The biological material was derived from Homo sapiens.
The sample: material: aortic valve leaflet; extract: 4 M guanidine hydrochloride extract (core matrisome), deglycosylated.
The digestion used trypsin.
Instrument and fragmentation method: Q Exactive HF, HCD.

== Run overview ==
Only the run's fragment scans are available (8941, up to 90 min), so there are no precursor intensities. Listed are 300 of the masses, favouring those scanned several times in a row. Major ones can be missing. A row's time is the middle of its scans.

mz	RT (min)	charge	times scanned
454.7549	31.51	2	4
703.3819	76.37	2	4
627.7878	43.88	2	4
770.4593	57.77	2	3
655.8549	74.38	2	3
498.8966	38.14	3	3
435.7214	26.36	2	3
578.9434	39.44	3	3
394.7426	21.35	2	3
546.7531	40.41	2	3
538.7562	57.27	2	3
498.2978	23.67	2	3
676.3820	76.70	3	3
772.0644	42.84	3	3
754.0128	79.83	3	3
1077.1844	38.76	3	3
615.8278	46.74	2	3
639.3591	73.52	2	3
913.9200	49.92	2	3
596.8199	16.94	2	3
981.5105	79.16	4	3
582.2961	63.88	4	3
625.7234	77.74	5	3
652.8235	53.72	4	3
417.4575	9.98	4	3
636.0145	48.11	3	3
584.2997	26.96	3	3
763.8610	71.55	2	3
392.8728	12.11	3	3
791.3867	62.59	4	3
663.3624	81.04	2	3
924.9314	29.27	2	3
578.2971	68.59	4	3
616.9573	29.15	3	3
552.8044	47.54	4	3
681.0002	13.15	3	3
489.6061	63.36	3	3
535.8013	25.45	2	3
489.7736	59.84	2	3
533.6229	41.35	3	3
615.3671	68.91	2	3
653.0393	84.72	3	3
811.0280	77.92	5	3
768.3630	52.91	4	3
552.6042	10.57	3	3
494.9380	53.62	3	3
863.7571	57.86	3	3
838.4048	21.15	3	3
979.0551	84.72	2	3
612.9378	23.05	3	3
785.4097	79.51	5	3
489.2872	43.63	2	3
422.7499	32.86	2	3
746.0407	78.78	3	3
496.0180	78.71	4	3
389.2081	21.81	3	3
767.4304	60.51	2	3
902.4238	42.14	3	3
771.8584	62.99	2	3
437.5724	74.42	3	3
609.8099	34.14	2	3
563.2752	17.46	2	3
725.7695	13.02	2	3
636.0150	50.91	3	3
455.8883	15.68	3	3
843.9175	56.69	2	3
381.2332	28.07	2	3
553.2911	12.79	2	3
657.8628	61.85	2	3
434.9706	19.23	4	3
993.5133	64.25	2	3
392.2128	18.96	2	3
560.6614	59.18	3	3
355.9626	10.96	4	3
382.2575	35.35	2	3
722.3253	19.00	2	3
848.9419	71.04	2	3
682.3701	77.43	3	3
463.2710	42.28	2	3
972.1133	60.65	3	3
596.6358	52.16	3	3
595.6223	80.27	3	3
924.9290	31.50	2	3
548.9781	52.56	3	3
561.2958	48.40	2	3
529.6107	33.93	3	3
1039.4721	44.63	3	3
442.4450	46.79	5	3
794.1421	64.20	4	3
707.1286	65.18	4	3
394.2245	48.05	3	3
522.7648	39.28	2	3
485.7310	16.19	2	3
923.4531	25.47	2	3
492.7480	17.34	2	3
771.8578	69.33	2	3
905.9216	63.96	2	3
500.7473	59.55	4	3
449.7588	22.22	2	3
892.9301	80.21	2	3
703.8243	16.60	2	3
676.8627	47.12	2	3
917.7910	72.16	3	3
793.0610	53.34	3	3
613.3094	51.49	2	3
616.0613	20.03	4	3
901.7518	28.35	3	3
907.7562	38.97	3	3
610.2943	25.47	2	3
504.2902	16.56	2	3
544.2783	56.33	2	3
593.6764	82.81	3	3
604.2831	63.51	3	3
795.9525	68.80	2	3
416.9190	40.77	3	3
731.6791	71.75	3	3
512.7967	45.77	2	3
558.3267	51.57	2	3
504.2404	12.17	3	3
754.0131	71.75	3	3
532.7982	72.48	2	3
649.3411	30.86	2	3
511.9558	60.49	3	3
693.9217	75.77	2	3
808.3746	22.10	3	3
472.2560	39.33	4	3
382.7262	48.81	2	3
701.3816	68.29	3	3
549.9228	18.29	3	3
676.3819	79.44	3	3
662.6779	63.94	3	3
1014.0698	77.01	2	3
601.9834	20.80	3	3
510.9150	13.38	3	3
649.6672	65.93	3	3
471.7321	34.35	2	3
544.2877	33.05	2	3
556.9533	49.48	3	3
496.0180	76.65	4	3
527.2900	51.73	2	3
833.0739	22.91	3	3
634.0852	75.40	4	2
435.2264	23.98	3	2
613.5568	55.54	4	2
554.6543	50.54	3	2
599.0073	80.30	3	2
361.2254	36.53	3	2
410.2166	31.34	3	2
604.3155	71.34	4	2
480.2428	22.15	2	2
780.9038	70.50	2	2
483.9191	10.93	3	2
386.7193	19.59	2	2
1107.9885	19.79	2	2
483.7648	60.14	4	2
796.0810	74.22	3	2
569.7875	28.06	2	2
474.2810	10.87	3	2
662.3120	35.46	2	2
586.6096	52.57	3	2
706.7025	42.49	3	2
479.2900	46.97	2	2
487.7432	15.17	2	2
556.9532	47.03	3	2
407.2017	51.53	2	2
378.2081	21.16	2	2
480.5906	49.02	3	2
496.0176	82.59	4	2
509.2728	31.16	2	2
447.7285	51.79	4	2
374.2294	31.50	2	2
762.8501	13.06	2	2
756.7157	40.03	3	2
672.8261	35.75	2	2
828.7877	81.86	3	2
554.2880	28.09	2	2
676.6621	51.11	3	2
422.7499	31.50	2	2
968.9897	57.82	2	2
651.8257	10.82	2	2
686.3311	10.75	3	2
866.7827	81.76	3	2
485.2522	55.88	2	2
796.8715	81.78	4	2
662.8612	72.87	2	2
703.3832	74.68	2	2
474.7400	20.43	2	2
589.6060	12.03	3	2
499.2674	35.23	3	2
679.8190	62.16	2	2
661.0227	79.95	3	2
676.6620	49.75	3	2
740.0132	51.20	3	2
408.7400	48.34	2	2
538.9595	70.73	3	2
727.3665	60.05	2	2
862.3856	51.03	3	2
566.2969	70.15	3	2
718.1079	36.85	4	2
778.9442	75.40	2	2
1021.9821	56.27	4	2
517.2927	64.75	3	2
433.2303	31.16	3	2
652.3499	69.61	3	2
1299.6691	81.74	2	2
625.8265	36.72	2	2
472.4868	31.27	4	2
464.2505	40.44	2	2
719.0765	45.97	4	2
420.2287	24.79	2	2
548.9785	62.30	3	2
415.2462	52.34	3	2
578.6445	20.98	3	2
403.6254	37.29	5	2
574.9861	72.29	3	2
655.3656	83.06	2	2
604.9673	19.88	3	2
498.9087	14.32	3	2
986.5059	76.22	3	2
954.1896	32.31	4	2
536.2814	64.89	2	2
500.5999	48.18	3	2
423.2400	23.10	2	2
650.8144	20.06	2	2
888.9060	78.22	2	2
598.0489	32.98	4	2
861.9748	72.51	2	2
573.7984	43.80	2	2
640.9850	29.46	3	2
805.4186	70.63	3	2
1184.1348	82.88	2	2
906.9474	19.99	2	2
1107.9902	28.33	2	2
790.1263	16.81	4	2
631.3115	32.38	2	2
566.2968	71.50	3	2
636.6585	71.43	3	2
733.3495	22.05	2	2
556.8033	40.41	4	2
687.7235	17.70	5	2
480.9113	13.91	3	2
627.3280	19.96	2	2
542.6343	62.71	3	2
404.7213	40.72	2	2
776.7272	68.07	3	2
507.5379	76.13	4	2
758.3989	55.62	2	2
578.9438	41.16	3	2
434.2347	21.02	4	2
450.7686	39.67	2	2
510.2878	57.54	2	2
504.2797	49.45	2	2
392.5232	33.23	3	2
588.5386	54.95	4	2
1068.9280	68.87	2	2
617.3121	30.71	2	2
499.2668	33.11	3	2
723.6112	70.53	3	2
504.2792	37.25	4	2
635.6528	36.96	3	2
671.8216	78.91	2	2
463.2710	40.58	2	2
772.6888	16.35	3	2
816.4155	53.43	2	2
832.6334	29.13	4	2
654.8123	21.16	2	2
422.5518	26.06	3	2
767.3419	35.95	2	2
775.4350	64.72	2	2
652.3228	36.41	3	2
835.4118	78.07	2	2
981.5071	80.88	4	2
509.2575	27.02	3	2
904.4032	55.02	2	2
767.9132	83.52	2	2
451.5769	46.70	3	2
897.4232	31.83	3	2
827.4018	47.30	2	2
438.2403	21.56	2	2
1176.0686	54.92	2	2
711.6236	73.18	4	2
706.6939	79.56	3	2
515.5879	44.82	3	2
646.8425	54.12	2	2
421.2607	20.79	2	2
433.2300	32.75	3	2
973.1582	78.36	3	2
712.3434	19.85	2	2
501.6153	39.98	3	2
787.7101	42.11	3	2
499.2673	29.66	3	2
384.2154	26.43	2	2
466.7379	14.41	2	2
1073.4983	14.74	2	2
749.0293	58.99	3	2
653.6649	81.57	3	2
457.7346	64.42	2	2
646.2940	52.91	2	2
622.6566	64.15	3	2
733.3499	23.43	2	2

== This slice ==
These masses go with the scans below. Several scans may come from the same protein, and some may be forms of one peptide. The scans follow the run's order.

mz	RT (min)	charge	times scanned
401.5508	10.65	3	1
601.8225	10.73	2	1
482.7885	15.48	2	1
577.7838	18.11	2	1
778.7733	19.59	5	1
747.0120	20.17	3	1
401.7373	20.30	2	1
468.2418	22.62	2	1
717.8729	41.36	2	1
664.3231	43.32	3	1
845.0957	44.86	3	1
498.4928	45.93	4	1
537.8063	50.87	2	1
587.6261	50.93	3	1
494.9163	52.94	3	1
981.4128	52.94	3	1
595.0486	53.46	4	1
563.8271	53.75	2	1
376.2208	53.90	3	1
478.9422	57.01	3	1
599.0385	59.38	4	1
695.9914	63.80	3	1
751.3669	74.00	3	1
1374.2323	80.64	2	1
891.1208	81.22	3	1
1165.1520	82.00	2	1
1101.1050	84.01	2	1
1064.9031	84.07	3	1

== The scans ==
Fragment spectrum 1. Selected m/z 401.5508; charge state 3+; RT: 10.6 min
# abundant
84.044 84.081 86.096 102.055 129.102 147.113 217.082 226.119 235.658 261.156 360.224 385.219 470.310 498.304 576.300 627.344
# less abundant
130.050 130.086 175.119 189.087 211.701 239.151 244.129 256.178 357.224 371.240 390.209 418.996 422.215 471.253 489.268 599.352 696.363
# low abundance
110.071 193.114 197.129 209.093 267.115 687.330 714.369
Peptide call: VRELESEVNK [0.99]
Source protein: Fibroleukin (FGL2, Q14314)
Explained peaks: imm L/I 86.096 | imm E 102.055 | b3 385.219 | b4 498.304 | y1-H2O 129.102 | imm E-H2O 84.044 | y2 261.156 | y5 576.300 | imm K-NH3 84.081 | y3 360.224 | b5 627.344 | a4 470.310 | int. ES 217.082 | y1 147.113 | a3 357.224 | int. ES-CO 189.087 | b2-NH3 239.151 | y2-NH3 244.129 | b2 256.178 | y1-NH3 130.086 | a5 599.352 | y4 489.268 | b7²⁺ 422.215 | b6-H2O 696.363 | y4-H2O 471.253 | b3²⁺ 193.114 | y6-H2O 687.330

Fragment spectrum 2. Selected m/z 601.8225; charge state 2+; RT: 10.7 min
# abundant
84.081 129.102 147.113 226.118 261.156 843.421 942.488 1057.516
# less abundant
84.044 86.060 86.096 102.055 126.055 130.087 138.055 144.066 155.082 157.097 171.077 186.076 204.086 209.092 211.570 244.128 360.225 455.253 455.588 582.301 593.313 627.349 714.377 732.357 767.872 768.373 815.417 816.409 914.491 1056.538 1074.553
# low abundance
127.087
Same neutral mass as scan 1, at another charge and at about the same time. Shared peaks include that scan's b5, y1, y2 and y3.
Peptide call: VRELESEVNK [0.99]
Source protein: Fibroleukin (FGL2, Q14314)
Explained peaks: b7 843.421 | y1-H2O 129.102 | imm K-NH3 84.081 | y2 261.156 | y1 147.113 | b8 942.488 | b9 1056.538 | y1-NH3 130.087 | a8 914.491 | y2-NH3 244.128 | p-NH3²⁺ 593.313 | b5 627.349 | y3 360.225 | imm E-H2O 84.044 | b6 714.377 | imm L/I 86.096 | imm E 102.055

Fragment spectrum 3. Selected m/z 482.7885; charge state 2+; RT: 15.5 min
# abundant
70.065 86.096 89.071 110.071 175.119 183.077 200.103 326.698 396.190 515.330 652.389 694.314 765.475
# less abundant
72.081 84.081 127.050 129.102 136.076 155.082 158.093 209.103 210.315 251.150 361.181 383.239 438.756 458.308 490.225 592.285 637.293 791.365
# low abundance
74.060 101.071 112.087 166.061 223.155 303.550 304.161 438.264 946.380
Peptide call: AQIHGGILR [0.99]
Source protein: Basement membrane-specific heparan sulfate proteoglycan core protein (HSPG2, P98160)
Explained peaks: b2 200.103 | y6 652.389 | y5 515.330 | y6²⁺ 326.698 | imm L/I 86.096 | imm H 110.071 | y1 175.119 | y7 765.475 | b2-NH3 183.077 | y8-NH3²⁺ 438.756 | y7²⁺ 383.239 | y4 458.308 | int. IH 251.150 | y1-NH3 158.093 | imm R-NH3 112.087 | imm Q 101.071 | int. IH-CO 223.155

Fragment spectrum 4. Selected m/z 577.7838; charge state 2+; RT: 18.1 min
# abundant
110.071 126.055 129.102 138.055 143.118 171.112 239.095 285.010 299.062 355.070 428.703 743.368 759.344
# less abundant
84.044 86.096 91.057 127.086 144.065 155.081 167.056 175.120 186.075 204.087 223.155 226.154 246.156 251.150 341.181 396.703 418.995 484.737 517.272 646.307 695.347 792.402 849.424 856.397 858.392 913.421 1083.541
Peptide call: ALGHPEPDYR [0.90]
Source protein: Cell adhesion molecule DSCAM (DSCAM, O60469)
Explained peaks: y6-NH3 759.344 | imm H 110.071 | imm L/I 86.096 | y9 1083.541 | imm E-H2O 84.044 | y7 913.421 | y1 175.120

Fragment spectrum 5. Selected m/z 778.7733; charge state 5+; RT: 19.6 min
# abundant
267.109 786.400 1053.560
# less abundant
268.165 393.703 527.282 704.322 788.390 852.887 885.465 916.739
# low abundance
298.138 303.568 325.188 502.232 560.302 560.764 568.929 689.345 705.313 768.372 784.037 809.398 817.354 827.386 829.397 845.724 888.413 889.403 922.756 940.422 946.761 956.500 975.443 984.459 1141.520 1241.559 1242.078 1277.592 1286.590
Peptide call: HEPVQPSAHHSAEPAEAGKAETSEGSGSAPAVPEASASPK [0.90]
Source protein: Methyl-CpG-binding protein 2 (MECP2, P51608)
Explained peaks: y8 786.400 | y11 1053.560 | b2 267.109 | b13²⁺ 704.322 | y11²⁺ 527.282 | y8²⁺ 393.703 | int. PAV 268.165 | b16²⁺ 852.887 | y9 885.465 | b14³⁺ 502.232 | y6 560.302 | b16³⁺ 568.929 | b25³⁺ 845.724 | b17²⁺ 888.413 | int. PVQ 325.188 | int. AEP 298.138 | y10 956.500 | b10²⁺ 560.764 | y7 689.345 | b28³⁺ 922.756

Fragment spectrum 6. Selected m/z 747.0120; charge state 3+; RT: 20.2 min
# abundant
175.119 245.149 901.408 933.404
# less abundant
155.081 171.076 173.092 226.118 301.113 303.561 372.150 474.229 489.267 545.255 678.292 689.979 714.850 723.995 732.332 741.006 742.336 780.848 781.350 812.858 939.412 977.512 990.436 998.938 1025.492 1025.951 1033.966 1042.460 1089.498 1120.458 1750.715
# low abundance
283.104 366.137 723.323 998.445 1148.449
Peptide call: ATATSC[Carbamidomethyl]RPC[Carbamidomethyl]PC[Carbamidomethyl]PYIDASRR [0.90]
Source protein: Basement membrane-specific heparan sulfate proteoglycan core protein (HSPG2, P98160)
Explained peaks: y4²⁺ 245.149 | y1 175.119 | b2-H2O 155.081 | p-H2O³⁺ 741.006 | y8²⁺ 489.267 | b2 173.092 | y17²⁺ 1033.966 | b3-H2O 226.118 | y15-NH3²⁺ 939.412 | y8 977.512 | y16²⁺ iso1 998.938 | b15 1750.715 | y16²⁺ 998.445

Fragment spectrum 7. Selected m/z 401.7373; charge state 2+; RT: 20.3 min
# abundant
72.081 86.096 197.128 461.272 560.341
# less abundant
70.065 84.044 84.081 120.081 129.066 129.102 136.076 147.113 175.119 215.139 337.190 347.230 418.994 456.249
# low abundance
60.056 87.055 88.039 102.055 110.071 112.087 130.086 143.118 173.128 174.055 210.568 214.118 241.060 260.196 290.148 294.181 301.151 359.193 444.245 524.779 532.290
Peptide call: EIVNSLK [0.99]
Source protein: Fibroleukin (FGL2, Q14314)
Explained peaks: imm L/I 86.096 | imm V 72.081 | y4 461.272 | y5 560.341 | y1 147.113 | imm K-NH3 84.081 | a2 215.139 | y1-H2O 129.102 | y3 347.230 | imm E-H2O 84.044 | b4 456.249 | y1-NH3 130.086 | y4-NH3 444.245 | a1 102.055 | y2 260.196 | imm N 87.055 | int. VNS 301.151 | int. VN 214.118

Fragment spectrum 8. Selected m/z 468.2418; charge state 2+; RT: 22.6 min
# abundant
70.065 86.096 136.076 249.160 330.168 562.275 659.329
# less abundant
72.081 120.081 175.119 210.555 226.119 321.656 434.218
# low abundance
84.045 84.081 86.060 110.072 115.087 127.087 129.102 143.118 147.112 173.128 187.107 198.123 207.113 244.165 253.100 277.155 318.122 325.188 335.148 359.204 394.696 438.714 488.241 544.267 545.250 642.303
Peptide call: LYPQVC[Carbamidomethyl]R [0.99]
Source protein: EGF-like repeat and discoidin I-like domain-containing protein 3 (EDIL3, O43854)
Explained peaks: y5 659.329 | imm Y 136.076 | y5²⁺ 330.168 | imm P 70.065 | imm L/I 86.096 | a2 249.160 | y4 562.275 | y3 434.218 | int. PQ 226.119 | y5-NH3²⁺ 321.656 | y1 175.119 | imm V 72.081 | y2 335.148 | y4-NH3 545.250 | b2 277.155 | y5-NH3 642.303 | int. PQ-CO 198.123 | int. PQV 325.188 | y2-NH3 318.122 | y4-H2O 544.267 | imm Q-NH3 84.045

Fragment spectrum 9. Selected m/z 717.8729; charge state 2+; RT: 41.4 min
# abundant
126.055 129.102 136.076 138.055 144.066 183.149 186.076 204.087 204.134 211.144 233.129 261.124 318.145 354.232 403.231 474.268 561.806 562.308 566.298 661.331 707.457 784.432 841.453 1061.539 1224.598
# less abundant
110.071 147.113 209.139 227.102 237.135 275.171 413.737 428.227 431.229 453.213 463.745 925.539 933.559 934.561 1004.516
Peptide call: LPYGYGPGGVAGAAGK [0.99]
Source protein: Elastin (ELN, P15502)
Explained peaks: y11 841.453 | y13 1061.539 | y10 784.432 | imm Y 136.076 | y15²⁺ 661.331 | a2 183.149 | b2 211.144 | int. PY-CO 233.129 | int. PYG 318.145 | y1-H2O 129.102 | y14 1224.598 | y2 204.134 | y5 403.231 | y6 474.268 | int. PY 261.124 | y12 1004.516 | y3 275.171 | b4 431.229 | y1 147.113

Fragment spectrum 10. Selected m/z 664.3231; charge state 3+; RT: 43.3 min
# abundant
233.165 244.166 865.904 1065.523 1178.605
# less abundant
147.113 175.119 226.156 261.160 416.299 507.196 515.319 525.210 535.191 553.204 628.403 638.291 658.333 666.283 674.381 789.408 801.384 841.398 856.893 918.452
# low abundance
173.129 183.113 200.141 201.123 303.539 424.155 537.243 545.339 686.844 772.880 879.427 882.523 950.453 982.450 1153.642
Peptide call: FIEGGDGHLFEDEEIKR [0.99]
Source protein: Periostin (POSTN, Q15063)
Explained peaks: a2 233.165 | y8 1065.523 | y9 1178.605 | y15²⁺ 865.904 | y15-H2O²⁺ 856.893 | y1 175.119 | y14²⁺ 801.384 | y7 918.452 | y5 674.381 | b2 261.160 | y6 789.408 | y10²⁺ 658.333 | y3 416.299 | y11²⁺ 686.844 | y3-NH3²⁺ 200.141 | y13²⁺ 772.880 | y4 545.339

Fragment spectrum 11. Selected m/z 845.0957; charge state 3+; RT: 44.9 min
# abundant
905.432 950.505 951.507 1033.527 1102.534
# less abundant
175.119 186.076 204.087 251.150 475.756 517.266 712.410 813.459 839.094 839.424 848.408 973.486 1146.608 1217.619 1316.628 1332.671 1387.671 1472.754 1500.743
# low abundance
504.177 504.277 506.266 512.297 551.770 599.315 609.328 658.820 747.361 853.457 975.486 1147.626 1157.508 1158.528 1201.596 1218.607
Peptide call: RQVQSLTC[Carbamidomethyl]EVDALKGTNESLER [0.99]
Source protein: Vimentin (VIM, P08670)
Explained peaks: y8 905.432 | y9 1033.527 | b9 1102.534 | b11 1316.628 | b13 1500.743 | y9²⁺ 517.266 | p-NH3³⁺ 839.424 | b12 1387.671 | b6 712.410 | y10 1146.608 | y12 1332.671 | b7 813.459 | y7 848.408 | a13 1472.754 | y1 175.119 | b8 973.486 | p-H2O³⁺ 839.094 | y11²⁺ 609.328 | b11²⁺ 658.820 | y6 747.361 | b9²⁺ 551.770 | b4 512.297 | y4 504.277 | b10 1201.596 | int. C[Carbamidomethyl]EVD 504.177

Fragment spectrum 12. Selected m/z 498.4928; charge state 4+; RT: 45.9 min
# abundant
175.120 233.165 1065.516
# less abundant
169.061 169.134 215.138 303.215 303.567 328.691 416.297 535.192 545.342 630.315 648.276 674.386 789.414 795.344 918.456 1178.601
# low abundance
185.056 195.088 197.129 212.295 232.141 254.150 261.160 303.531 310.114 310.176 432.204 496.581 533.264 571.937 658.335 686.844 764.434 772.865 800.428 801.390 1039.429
The same neutral mass as scan 10, at another charge, but 3 min later. Shared peaks include that scan's y6, y7, y8, y9, y10²⁺, y11²⁺, y13²⁺ and y14²⁺.
Peptide call: FIEGGDGHLFEDEEIKR [0.99]
Source protein: Periostin (POSTN, Q15063)
Explained peaks: a2 233.165 | y1 175.120 | y8 1065.516 | y3 416.297 | y5 674.386 | y7 918.456 | y4 545.342 | b8-H2O 795.344 | y6 789.414 | y2 303.215 | y9 1178.601 | y5-H2O²⁺ 328.691 | y8²⁺ 533.264 | y11²⁺ 686.844 | b2 261.160 | y10²⁺ 658.335 | int. DGH 310.114 | y14²⁺ 801.390 | y12³⁺ 496.581 | y13²⁺ 772.865 | int. GH 195.088

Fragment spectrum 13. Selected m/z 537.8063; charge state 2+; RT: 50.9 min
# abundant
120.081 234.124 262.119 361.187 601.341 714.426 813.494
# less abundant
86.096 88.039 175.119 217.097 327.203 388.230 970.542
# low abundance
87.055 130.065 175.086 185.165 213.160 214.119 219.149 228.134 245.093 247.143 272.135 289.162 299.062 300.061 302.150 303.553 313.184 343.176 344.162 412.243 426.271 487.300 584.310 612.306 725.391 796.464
Peptide call: NFVINVVNR [0.99]
Source protein: Collagen alpha-2(VI) chain (COL6A2, P12110)
Explained peaks: a2 234.124 | y6 714.426 | y7 813.494 | y5 601.341 | b2 262.119 | b3 361.187 | imm F 120.081 | y1 175.119 | imm L/I 86.096 | y3 388.230 | int. VIN 327.203 | y4 487.300 | y2-NH3 272.135 | int. IN 228.134 | int. FV-CO 219.149 | y5-NH3 584.310 | b3-NH3 344.162 | b3-H2O 343.176 | y2 289.162 | int. VINV 426.271 | int. FV 247.143 | int. VI-CO 185.165 | b2-NH3 245.093 | a1 87.055 | int. NV 214.119 | y7-NH3 796.464 | int. VI 213.160

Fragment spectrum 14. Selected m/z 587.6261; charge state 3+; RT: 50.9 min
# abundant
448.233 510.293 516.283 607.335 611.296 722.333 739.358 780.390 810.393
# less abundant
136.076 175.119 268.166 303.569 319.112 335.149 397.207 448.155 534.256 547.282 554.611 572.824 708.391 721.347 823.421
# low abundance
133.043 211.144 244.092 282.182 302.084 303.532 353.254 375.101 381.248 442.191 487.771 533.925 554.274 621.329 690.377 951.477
Peptide call: LPAVEPTDQAQYLC[Carbamidomethyl]R [0.98]
Source protein: Basement membrane-specific heparan sulfate proteoglycan core protein (HSPG2, P98160)
Explained peaks: y4 611.296 | y5 739.358 | b5 510.293 | y3 448.233 | y6 810.393 | y5-NH3 722.333 | y1 175.119 | y2 335.149 | int. PAVE 397.207 | imm Y 136.076 | int. PAV 268.166 | b8 823.421 | b7 708.391 | b9 951.477 | int. PTDQ 442.191 | b2 211.144 | b3 282.182 | b7-H2O 690.377 | b4 381.248 | int. DQ 244.092 | a4 353.254 | imm C(cam) 133.043

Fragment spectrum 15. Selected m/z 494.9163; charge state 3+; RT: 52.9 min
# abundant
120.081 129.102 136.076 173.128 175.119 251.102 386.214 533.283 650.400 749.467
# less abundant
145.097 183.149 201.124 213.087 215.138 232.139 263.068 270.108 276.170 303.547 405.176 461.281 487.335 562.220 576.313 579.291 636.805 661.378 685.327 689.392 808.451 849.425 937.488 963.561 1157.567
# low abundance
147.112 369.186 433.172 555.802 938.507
Peptide call: LPDGYEFKFPNR [0.99]
Source protein: Galectin-1 (LGALS1, P09382)
Explained peaks: y3 386.214 | y4 533.283 | imm Y 136.076 | imm F 120.081 | y1 175.119 | y6 808.451 | y5 661.378 | y10²⁺ 636.805 | y7 937.488 | int. PDG 270.108 | y9²⁺ 579.291 | int. PD 213.087 | y11²⁺ 685.327 | a2 183.149 | y9 1157.567 | int. FK 276.170 | int. PDGY 433.172 | y3-NH3 369.186
Likely co-fragmented peptide: TVTAM[Oxidation]DVVYALKR [z=3] - b2 201.124 | y4 487.335 | y5 650.400 | y6 749.467 | y8 963.561

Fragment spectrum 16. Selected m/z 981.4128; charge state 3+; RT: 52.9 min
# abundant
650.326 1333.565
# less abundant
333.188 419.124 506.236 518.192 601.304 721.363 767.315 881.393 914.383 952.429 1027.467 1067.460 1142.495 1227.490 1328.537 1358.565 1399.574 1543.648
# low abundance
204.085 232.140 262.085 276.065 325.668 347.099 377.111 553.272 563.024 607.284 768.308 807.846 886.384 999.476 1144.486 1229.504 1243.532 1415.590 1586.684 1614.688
Peptide call: RFSDTC[Carbamidomethyl]FLDTDGQATC[Carbamidomethyl]DAC[Carbamidomethyl]APGYTGR [0.99]
Source protein: Basement membrane-specific heparan sulfate proteoglycan core protein (HSPG2, P98160)
Explained peaks: y6 650.326 | b8 1027.467 | y7 721.363 | b9 1142.495 | y9 952.429 | y8 881.393 | y12 1328.537 | y11 1227.490 | b7 914.383 | y10 1067.460 | b11 1358.565 | y13 1399.574 | b6 767.315 | y3 333.188 | b4 506.236 | b13 1543.648 | y5 553.272 | b10 1243.532 | b14 1614.688 | a8 999.476 | y2 232.140 | y6²⁺ 325.668 | a7 886.384 | b14²⁺ 807.846 | a14 1586.684 | b12 1415.590 | b5 607.284 | int. C[Carbamidomethyl]DA 347.099 | int. DTC[Carbamidomethyl] 377.111 | int. C[Carbamidomethyl]D 276.065 | int. TC[Carbamidomethyl] 262.085

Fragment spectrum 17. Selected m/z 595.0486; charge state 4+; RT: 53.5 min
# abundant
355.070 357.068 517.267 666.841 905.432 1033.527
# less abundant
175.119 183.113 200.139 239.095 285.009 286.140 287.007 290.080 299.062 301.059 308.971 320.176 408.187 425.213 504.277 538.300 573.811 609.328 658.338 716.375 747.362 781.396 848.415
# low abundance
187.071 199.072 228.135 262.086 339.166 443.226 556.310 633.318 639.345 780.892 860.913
Relative to scan 11, this peptide measures about 156.10 Da lighter. The peaks in common include that scan's y1, y4, y6, y7, y8, y9, y9²⁺ and y11²⁺. Shifted by that mass: that scan's b6 to 556.310 (b5 here).
Peptide call: QVQSLTC[Carbamidomethyl]EVDALKGTNESLER [0.99]
Source protein: Vimentin (VIM, P08670)
Explained peaks: y8 905.432 | y12²⁺ 666.841 | y9 1033.527 | y9²⁺ 517.267 | y13²⁺ 716.375 | y4 504.277 | y11²⁺ 609.328 | y1 175.119 | int. C[Carbamidomethyl]E 290.080 | b5-H2O 538.300 | y7 848.415 | int. VDA 286.140 | y14²⁺ iso1 781.396 | b4-H2O 425.213 | y10²⁺ 573.811 | y6 747.362 | a2 200.139 | y14²⁺ 780.892 | y15²⁺ 860.913 | b3-NH3 339.166 | b6-H2O 639.345 | b4 443.226 | int. TC[Carbamidomethyl] 262.086 | y5 633.318 | b5 556.310 | b2 228.135 | int. DA 187.071

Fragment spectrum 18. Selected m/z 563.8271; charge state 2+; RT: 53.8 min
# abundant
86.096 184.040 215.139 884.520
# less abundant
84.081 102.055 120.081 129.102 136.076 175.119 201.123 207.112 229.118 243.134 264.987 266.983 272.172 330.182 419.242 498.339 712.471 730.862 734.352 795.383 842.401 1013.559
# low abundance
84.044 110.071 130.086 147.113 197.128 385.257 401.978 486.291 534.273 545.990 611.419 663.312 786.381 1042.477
Peptide call: LEGDTLIIPR [0.99]
Source protein: Basement membrane-specific heparan sulfate proteoglycan core protein (HSPG2, P98160)
Explained peaks: imm L/I 86.096 | y8 884.520 | a2 215.139 | y1 175.119 | y6 712.471 | b2 243.134 | y4 498.339 | y2 272.172 | imm E 102.055 | y9 1013.559 | y3 385.257 | y5 611.419 | imm E-H2O 84.044

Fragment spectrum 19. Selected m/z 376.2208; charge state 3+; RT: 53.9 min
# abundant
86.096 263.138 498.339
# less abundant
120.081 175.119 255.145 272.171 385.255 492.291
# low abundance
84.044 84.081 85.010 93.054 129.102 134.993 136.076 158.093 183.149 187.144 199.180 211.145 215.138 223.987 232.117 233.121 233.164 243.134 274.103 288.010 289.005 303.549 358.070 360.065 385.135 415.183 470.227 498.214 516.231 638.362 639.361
Same neutral mass as scan 18, in a different charge state and at about the same time. Shared peaks include scan 18's b2, y1, y2, y3 and y4.
Peptide call: LEGDTLIIPR [0.99]
Source protein: Basement membrane-specific heparan sulfate proteoglycan core protein (HSPG2, P98160)
Explained peaks: imm L/I 86.096 | y4 498.339 | y2 272.171 | y1 175.119 | y3 385.255 | y2-NH3 255.145 | a2 215.138 | int. IP 211.145 | int. IP-CO 183.149 | b2 243.134 | b5 516.231 | int. GDT 274.103 | b5-H2O 498.214 | y1-NH3 158.093 | b4 415.183 | imm E-H2O 84.044

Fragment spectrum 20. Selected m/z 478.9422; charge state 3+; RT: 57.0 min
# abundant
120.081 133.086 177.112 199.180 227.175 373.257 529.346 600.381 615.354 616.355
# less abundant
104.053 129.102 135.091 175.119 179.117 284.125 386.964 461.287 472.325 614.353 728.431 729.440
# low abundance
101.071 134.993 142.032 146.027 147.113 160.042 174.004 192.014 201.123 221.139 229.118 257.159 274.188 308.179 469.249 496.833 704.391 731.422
Peptide call: LKEVFSMAGVVVR [0.99]
Source protein: Heterogeneous nuclear ribonucleoprotein M (HNRNPM, P52272)
Explained peaks: y5 529.346 | y6 600.381 | imm F 120.081 | y3 373.257 | b3-H2O²⁺ 177.112 | imm M 104.053 | y1 175.119 | y4 472.325 | y2 274.188 | b6 704.391 | y7 731.422 | y2-NH3 257.159

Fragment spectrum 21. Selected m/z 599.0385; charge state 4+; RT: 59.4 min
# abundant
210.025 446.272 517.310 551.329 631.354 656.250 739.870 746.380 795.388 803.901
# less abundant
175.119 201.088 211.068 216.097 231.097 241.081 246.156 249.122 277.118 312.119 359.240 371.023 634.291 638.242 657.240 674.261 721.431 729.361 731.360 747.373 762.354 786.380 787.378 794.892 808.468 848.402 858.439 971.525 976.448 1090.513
Peptide call: EEAENTLQSFRQDVDNASLAR [0.99]
Source protein: Vimentin (VIM, P08670)
Explained peaks: y14²⁺ 803.901 | y4 446.272 | y13²⁺ 739.870 | y14-NH3²⁺ 795.388 | b6-H2O 656.250 | y6 631.354 | y5 517.310 | y7 746.380 | y1 175.119 | y3 359.240 | int. EA 201.088 | b6-NH3 657.240 | b3-H2O 312.119 | b6 674.261 | y13-NH3²⁺ 731.360 | y2 246.156 | int. NT 216.097 | y14-H2O²⁺ 794.892 | b2-H2O 241.081 | a2 231.097

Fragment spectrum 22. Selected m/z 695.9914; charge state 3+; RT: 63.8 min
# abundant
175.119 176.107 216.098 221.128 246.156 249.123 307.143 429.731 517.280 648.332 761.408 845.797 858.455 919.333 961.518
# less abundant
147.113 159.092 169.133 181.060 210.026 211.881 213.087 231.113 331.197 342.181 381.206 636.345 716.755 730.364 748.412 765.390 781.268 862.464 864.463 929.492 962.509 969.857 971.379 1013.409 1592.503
Peptide call: SQC[Carbamidomethyl]LEDHTWAPPFPIC[Carbamidomethyl]K [0.99]
Source protein: C4b-binding protein beta chain (C4BPB, P20851)
Explained peaks: y7 858.455 | y4 517.280 | y6 761.408 | y7²⁺ 429.731 | y2 307.143 | b2 216.098 | imm W 159.092 | y8 929.492 | y6²⁺ 381.206 | y1 147.113 | int. PPF 342.181

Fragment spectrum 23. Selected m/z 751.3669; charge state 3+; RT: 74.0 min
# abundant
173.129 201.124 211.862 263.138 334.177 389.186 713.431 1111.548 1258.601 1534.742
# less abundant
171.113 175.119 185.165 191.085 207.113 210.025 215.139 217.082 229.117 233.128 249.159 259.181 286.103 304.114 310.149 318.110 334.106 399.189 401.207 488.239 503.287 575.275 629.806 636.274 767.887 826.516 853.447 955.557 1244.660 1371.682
Peptide call: MSDTLAVYIFEENHVVQEK [0.90]
Source protein: MAM domain-containing protein 2 (MAMDC2, Q7Z304)
Explained peaks: y10 1258.601 | int. AVY 334.177 | y9 1111.548 | y12 1534.742 | y7 853.447 | y11 1371.682 | a2 191.085 | int. SDT 304.114 | int. SDT-H2O 286.103 | y10²⁺ 629.806 | y12²⁺ 767.887 | y4 503.287 | b3 334.106

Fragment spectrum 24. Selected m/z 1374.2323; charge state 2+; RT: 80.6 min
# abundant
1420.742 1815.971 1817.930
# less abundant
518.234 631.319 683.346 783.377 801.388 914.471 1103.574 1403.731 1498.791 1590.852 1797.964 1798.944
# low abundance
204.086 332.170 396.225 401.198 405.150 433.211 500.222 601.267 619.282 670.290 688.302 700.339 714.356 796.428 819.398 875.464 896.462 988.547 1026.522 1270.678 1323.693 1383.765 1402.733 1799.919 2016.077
Peptide call: IADTNITSIPQGLPPSLTELHLDGNK isolated at M+3 [0.90]
Source protein: Decorin (DCN, P07585)
Explained peaks: y17 1815.971 | y13 1420.742 | y17-NH3 1798.944 | y6 683.346 | y15 1590.852 | y17-H2O 1797.964 | y13-H2O iso1 1403.731 | y13-H2O 1402.733 | y12 1323.693 | int. IPQG 396.225 | y7 796.428 | y9 1026.522 | y4 433.211 | y19 2016.077 | b4 401.198

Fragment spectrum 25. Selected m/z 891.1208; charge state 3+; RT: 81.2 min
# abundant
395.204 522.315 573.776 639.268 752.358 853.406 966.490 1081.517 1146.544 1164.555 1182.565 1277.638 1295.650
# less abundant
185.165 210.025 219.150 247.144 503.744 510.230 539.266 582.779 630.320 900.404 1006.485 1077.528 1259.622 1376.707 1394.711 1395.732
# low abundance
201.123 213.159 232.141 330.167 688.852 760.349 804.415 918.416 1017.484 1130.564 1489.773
Peptide call: VFLKGGSDSDASLVITDLTLEDYGR [0.99]
Source protein: Hyaluronan and proteoglycan link protein 1 (HAPLN1, P10915)
Explained peaks: y10 1182.565 | y11 1295.650 | y9 1081.517 | y7 853.406 | b12-H2O 1146.544 | y3 395.204 | b12 1164.555 | y8 966.490 | b13 1277.638 | y6 752.358 | y5 639.268 | b12-H2O²⁺ 573.776 | b14 1376.707 | y12 1394.711 | y4 510.230 | b2 247.144 | b12²⁺ 582.779 | b10 1006.485 | b13-H2O²⁺ 630.320 | b10²⁺ 503.744 | b11²⁺ 539.266 | a2 219.150 | b13-H2O 1259.622 | int. LV-CO 185.165 | b11 1077.528 | y2 232.141 | b14²⁺ 688.852 | int. ITD 330.167 | int. SL 201.123 | b22-NH3²⁺ 1130.564 | int. LV 213.159

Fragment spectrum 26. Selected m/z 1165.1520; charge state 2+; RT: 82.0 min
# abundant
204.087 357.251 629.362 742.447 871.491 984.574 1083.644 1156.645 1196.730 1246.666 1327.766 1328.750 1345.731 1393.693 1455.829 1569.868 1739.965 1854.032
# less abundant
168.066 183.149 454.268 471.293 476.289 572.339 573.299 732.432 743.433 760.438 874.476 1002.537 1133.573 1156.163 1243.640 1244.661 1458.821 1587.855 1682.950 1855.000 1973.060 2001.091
Peptide call: KVTFNGLNQMIVIELGTNPLK [0.99]
Source protein: Decorin (DCN, P07585)
Explained peaks: y3 357.251 | y10 1083.644 | y14 1569.868 | y9 984.574 | y8 871.491 | y6 629.362 | p-NH3²⁺ 1156.645 | y7 742.447 | y12 1327.766 | y11 1196.730 | y16 1739.965 | y17 1854.032 | b12 1345.731 | b11 1246.666 | y13 1455.829 | y4 471.293 | b10 1133.573 | b13 1458.821 | b7 760.438 | b5-NH3 573.299 | b18 1973.060 | y15 1682.950 | b14 1587.855 | b8 874.476 | b9 1002.537 | y4-NH3 454.268 | y18 2001.091 | y5 572.339 | b4 476.289

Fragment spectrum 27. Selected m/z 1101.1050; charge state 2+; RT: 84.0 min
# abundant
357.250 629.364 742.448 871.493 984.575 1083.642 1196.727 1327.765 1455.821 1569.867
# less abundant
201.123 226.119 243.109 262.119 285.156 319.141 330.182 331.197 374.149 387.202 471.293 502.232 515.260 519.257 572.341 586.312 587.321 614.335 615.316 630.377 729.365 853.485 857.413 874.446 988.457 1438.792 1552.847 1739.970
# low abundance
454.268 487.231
Relative to scan 26, the neutral mass is about 128.09 Da lighter. Recurring here: that scan's y8, y9, y10, y11, y12, y13, y14 and y16. Moved by the same mass: scan 26's b9 to 874.446 (b8 here).
Peptide call: VTFNGLNQMIVIELGTNPLK [0.99]
Source protein: Decorin (DCN, P07585)
Explained peaks: y10 1083.642 | y11 1196.727 | y9 984.575 | y14 1569.867 | y12 1327.765 | y8 871.493 | y6 629.364 | y3 357.250 | y7 742.448 | y13 1455.821 | y4 471.293 | y16 1739.970 | int. FNG 319.141 | int. NGL 285.156 | b2 201.123 | int. FN 262.119 | b3-H2O 330.182 | b5-NH3 502.232 | y5 572.341 | y13-NH3 1438.792 | int. NQM 374.149 | b8-NH3 857.413 | b7-NH3 729.365 | int. NQ 243.109 | b8 874.446 | y8-H2O 853.485 | b5 519.257 | b6-H2O 614.335 | b6-NH3 615.316 | b9-NH3 988.457 | y14-NH3 1552.847 | y4-NH3 454.268 | int. LNQM 487.231

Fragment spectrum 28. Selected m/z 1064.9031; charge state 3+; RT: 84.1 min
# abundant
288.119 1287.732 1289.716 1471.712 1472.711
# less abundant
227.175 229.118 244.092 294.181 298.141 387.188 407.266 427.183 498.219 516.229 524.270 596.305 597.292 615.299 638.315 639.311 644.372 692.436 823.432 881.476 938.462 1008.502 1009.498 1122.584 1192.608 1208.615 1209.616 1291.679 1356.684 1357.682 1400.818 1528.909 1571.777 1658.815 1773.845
Peptide call: EVSEAVVDTLESEYLKIPGDQVVSVVFIK [0.90]
Source protein: Basement membrane-specific heparan sulfate proteoglycan core protein (HSPG2, P98160)
Explained peaks: y12 1287.732 | int. SEA 288.119 | y23²⁺ 1289.716 | b5-H2O 498.219 | b5 516.229 | y13 1400.818 | b22-H2O²⁺ 1192.608 | b4-H2O 427.183 | b6-H2O 597.292 | b3-H2O 298.141 | int. DQ 244.092 | y12²⁺ 644.372 | int. PGDQVV 596.305 | y6 692.436 | y14 1528.909 | b6 615.299 | y3 407.266 | int. VSEA 387.188 | b2 229.118

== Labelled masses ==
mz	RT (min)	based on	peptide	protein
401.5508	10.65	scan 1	VRELESEVNK	FGL2
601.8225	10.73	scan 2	VRELESEVNK	FGL2
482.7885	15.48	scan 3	AQIHGGILR	HSPG2
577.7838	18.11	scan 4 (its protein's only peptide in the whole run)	ALGHPEPDYR	DSCAM (rests on one peptide)
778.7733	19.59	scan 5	HEPVQPSAHHSAEPAEAGKAETSEGSGSAPAVPEASASPK	MECP2
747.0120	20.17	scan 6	ATATSC[Carbamidomethyl]RPC[Carbamidomethyl]PC[Carbamidomethyl]PYIDASRR	HSPG2
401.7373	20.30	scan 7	EIVNSLK	FGL2
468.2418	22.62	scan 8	LYPQVC[Carbamidomethyl]R	EDIL3
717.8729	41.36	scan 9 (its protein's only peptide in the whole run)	LPYGYGPGGVAGAAGK	ELN (rests on one peptide)
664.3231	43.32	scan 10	FIEGGDGHLFEDEEIKR	POSTN
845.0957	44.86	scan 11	RQVQSLTC[Carbamidomethyl]EVDALKGTNESLER	VIM
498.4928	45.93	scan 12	FIEGGDGHLFEDEEIKR	POSTN
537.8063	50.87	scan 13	NFVINVVNR	COL6A2
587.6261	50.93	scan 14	LPAVEPTDQAQYLC[Carbamidomethyl]R	HSPG2
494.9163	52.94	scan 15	LPDGYEFKFPNR	LGALS1
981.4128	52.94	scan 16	RFSDTC[Carbamidomethyl]FLDTDGQATC[Carbamidomethyl]DAC[Carbamidomethyl]APGYTGR	HSPG2
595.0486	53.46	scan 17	QVQSLTC[Carbamidomethyl]EVDALKGTNESLER	VIM
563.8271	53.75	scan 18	LEGDTLIIPR	HSPG2
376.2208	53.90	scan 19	LEGDTLIIPR	HSPG2
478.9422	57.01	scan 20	LKEVFSMAGVVVR	HNRNPM
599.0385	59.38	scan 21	EEAENTLQSFRQDVDNASLAR	VIM
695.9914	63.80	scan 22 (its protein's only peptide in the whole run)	SQC[Carbamidomethyl]LEDHTWAPPFPIC[Carbamidomethyl]K	C4BPB (rests on one peptide)
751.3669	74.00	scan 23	MSDTLAVYIFEENHVVQEK	MAMDC2
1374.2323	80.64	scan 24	IADTNITSIPQGLPPSLTELHLDGNK isolated at M+3	DCN
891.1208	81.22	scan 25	VFLKGGSDSDASLVITDLTLEDYGR	HAPLN1
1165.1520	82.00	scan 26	KVTFNGLNQMIVIELGTNPLK	DCN
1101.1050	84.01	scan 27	VTFNGLNQMIVIELGTNPLK	DCN
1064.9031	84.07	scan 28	EVSEAVVDTLESEYLKIPGDQVVSVVFIK	HSPG2

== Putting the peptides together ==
- Scans 1, 2 and 7: 2 peptides of Fibroleukin (FGL2, Q14314). These scans cover residues 87-93 and 130-139 of its 439 residues.
- Scans 3, 6, 14, 16, 18, 19 and 28: 6 peptides of Basement membrane-specific heparan sulfate proteoglycan core protein (HSPG2, P98160). These scans cover residues 110-138, 806-849, 1911-1934 and 3258-3267 of its 4391 residues.
- Scans 11, 17 and 21: 3 peptides of Vimentin (VIM, P08670). These scans cover residues 197-217 and 321-342 of its 466 residues.
- Scans 24, 26 and 27: 3 peptides of Decorin (DCN, P07585). These scans cover residues 167-187 and 207-232 of its 359 residues.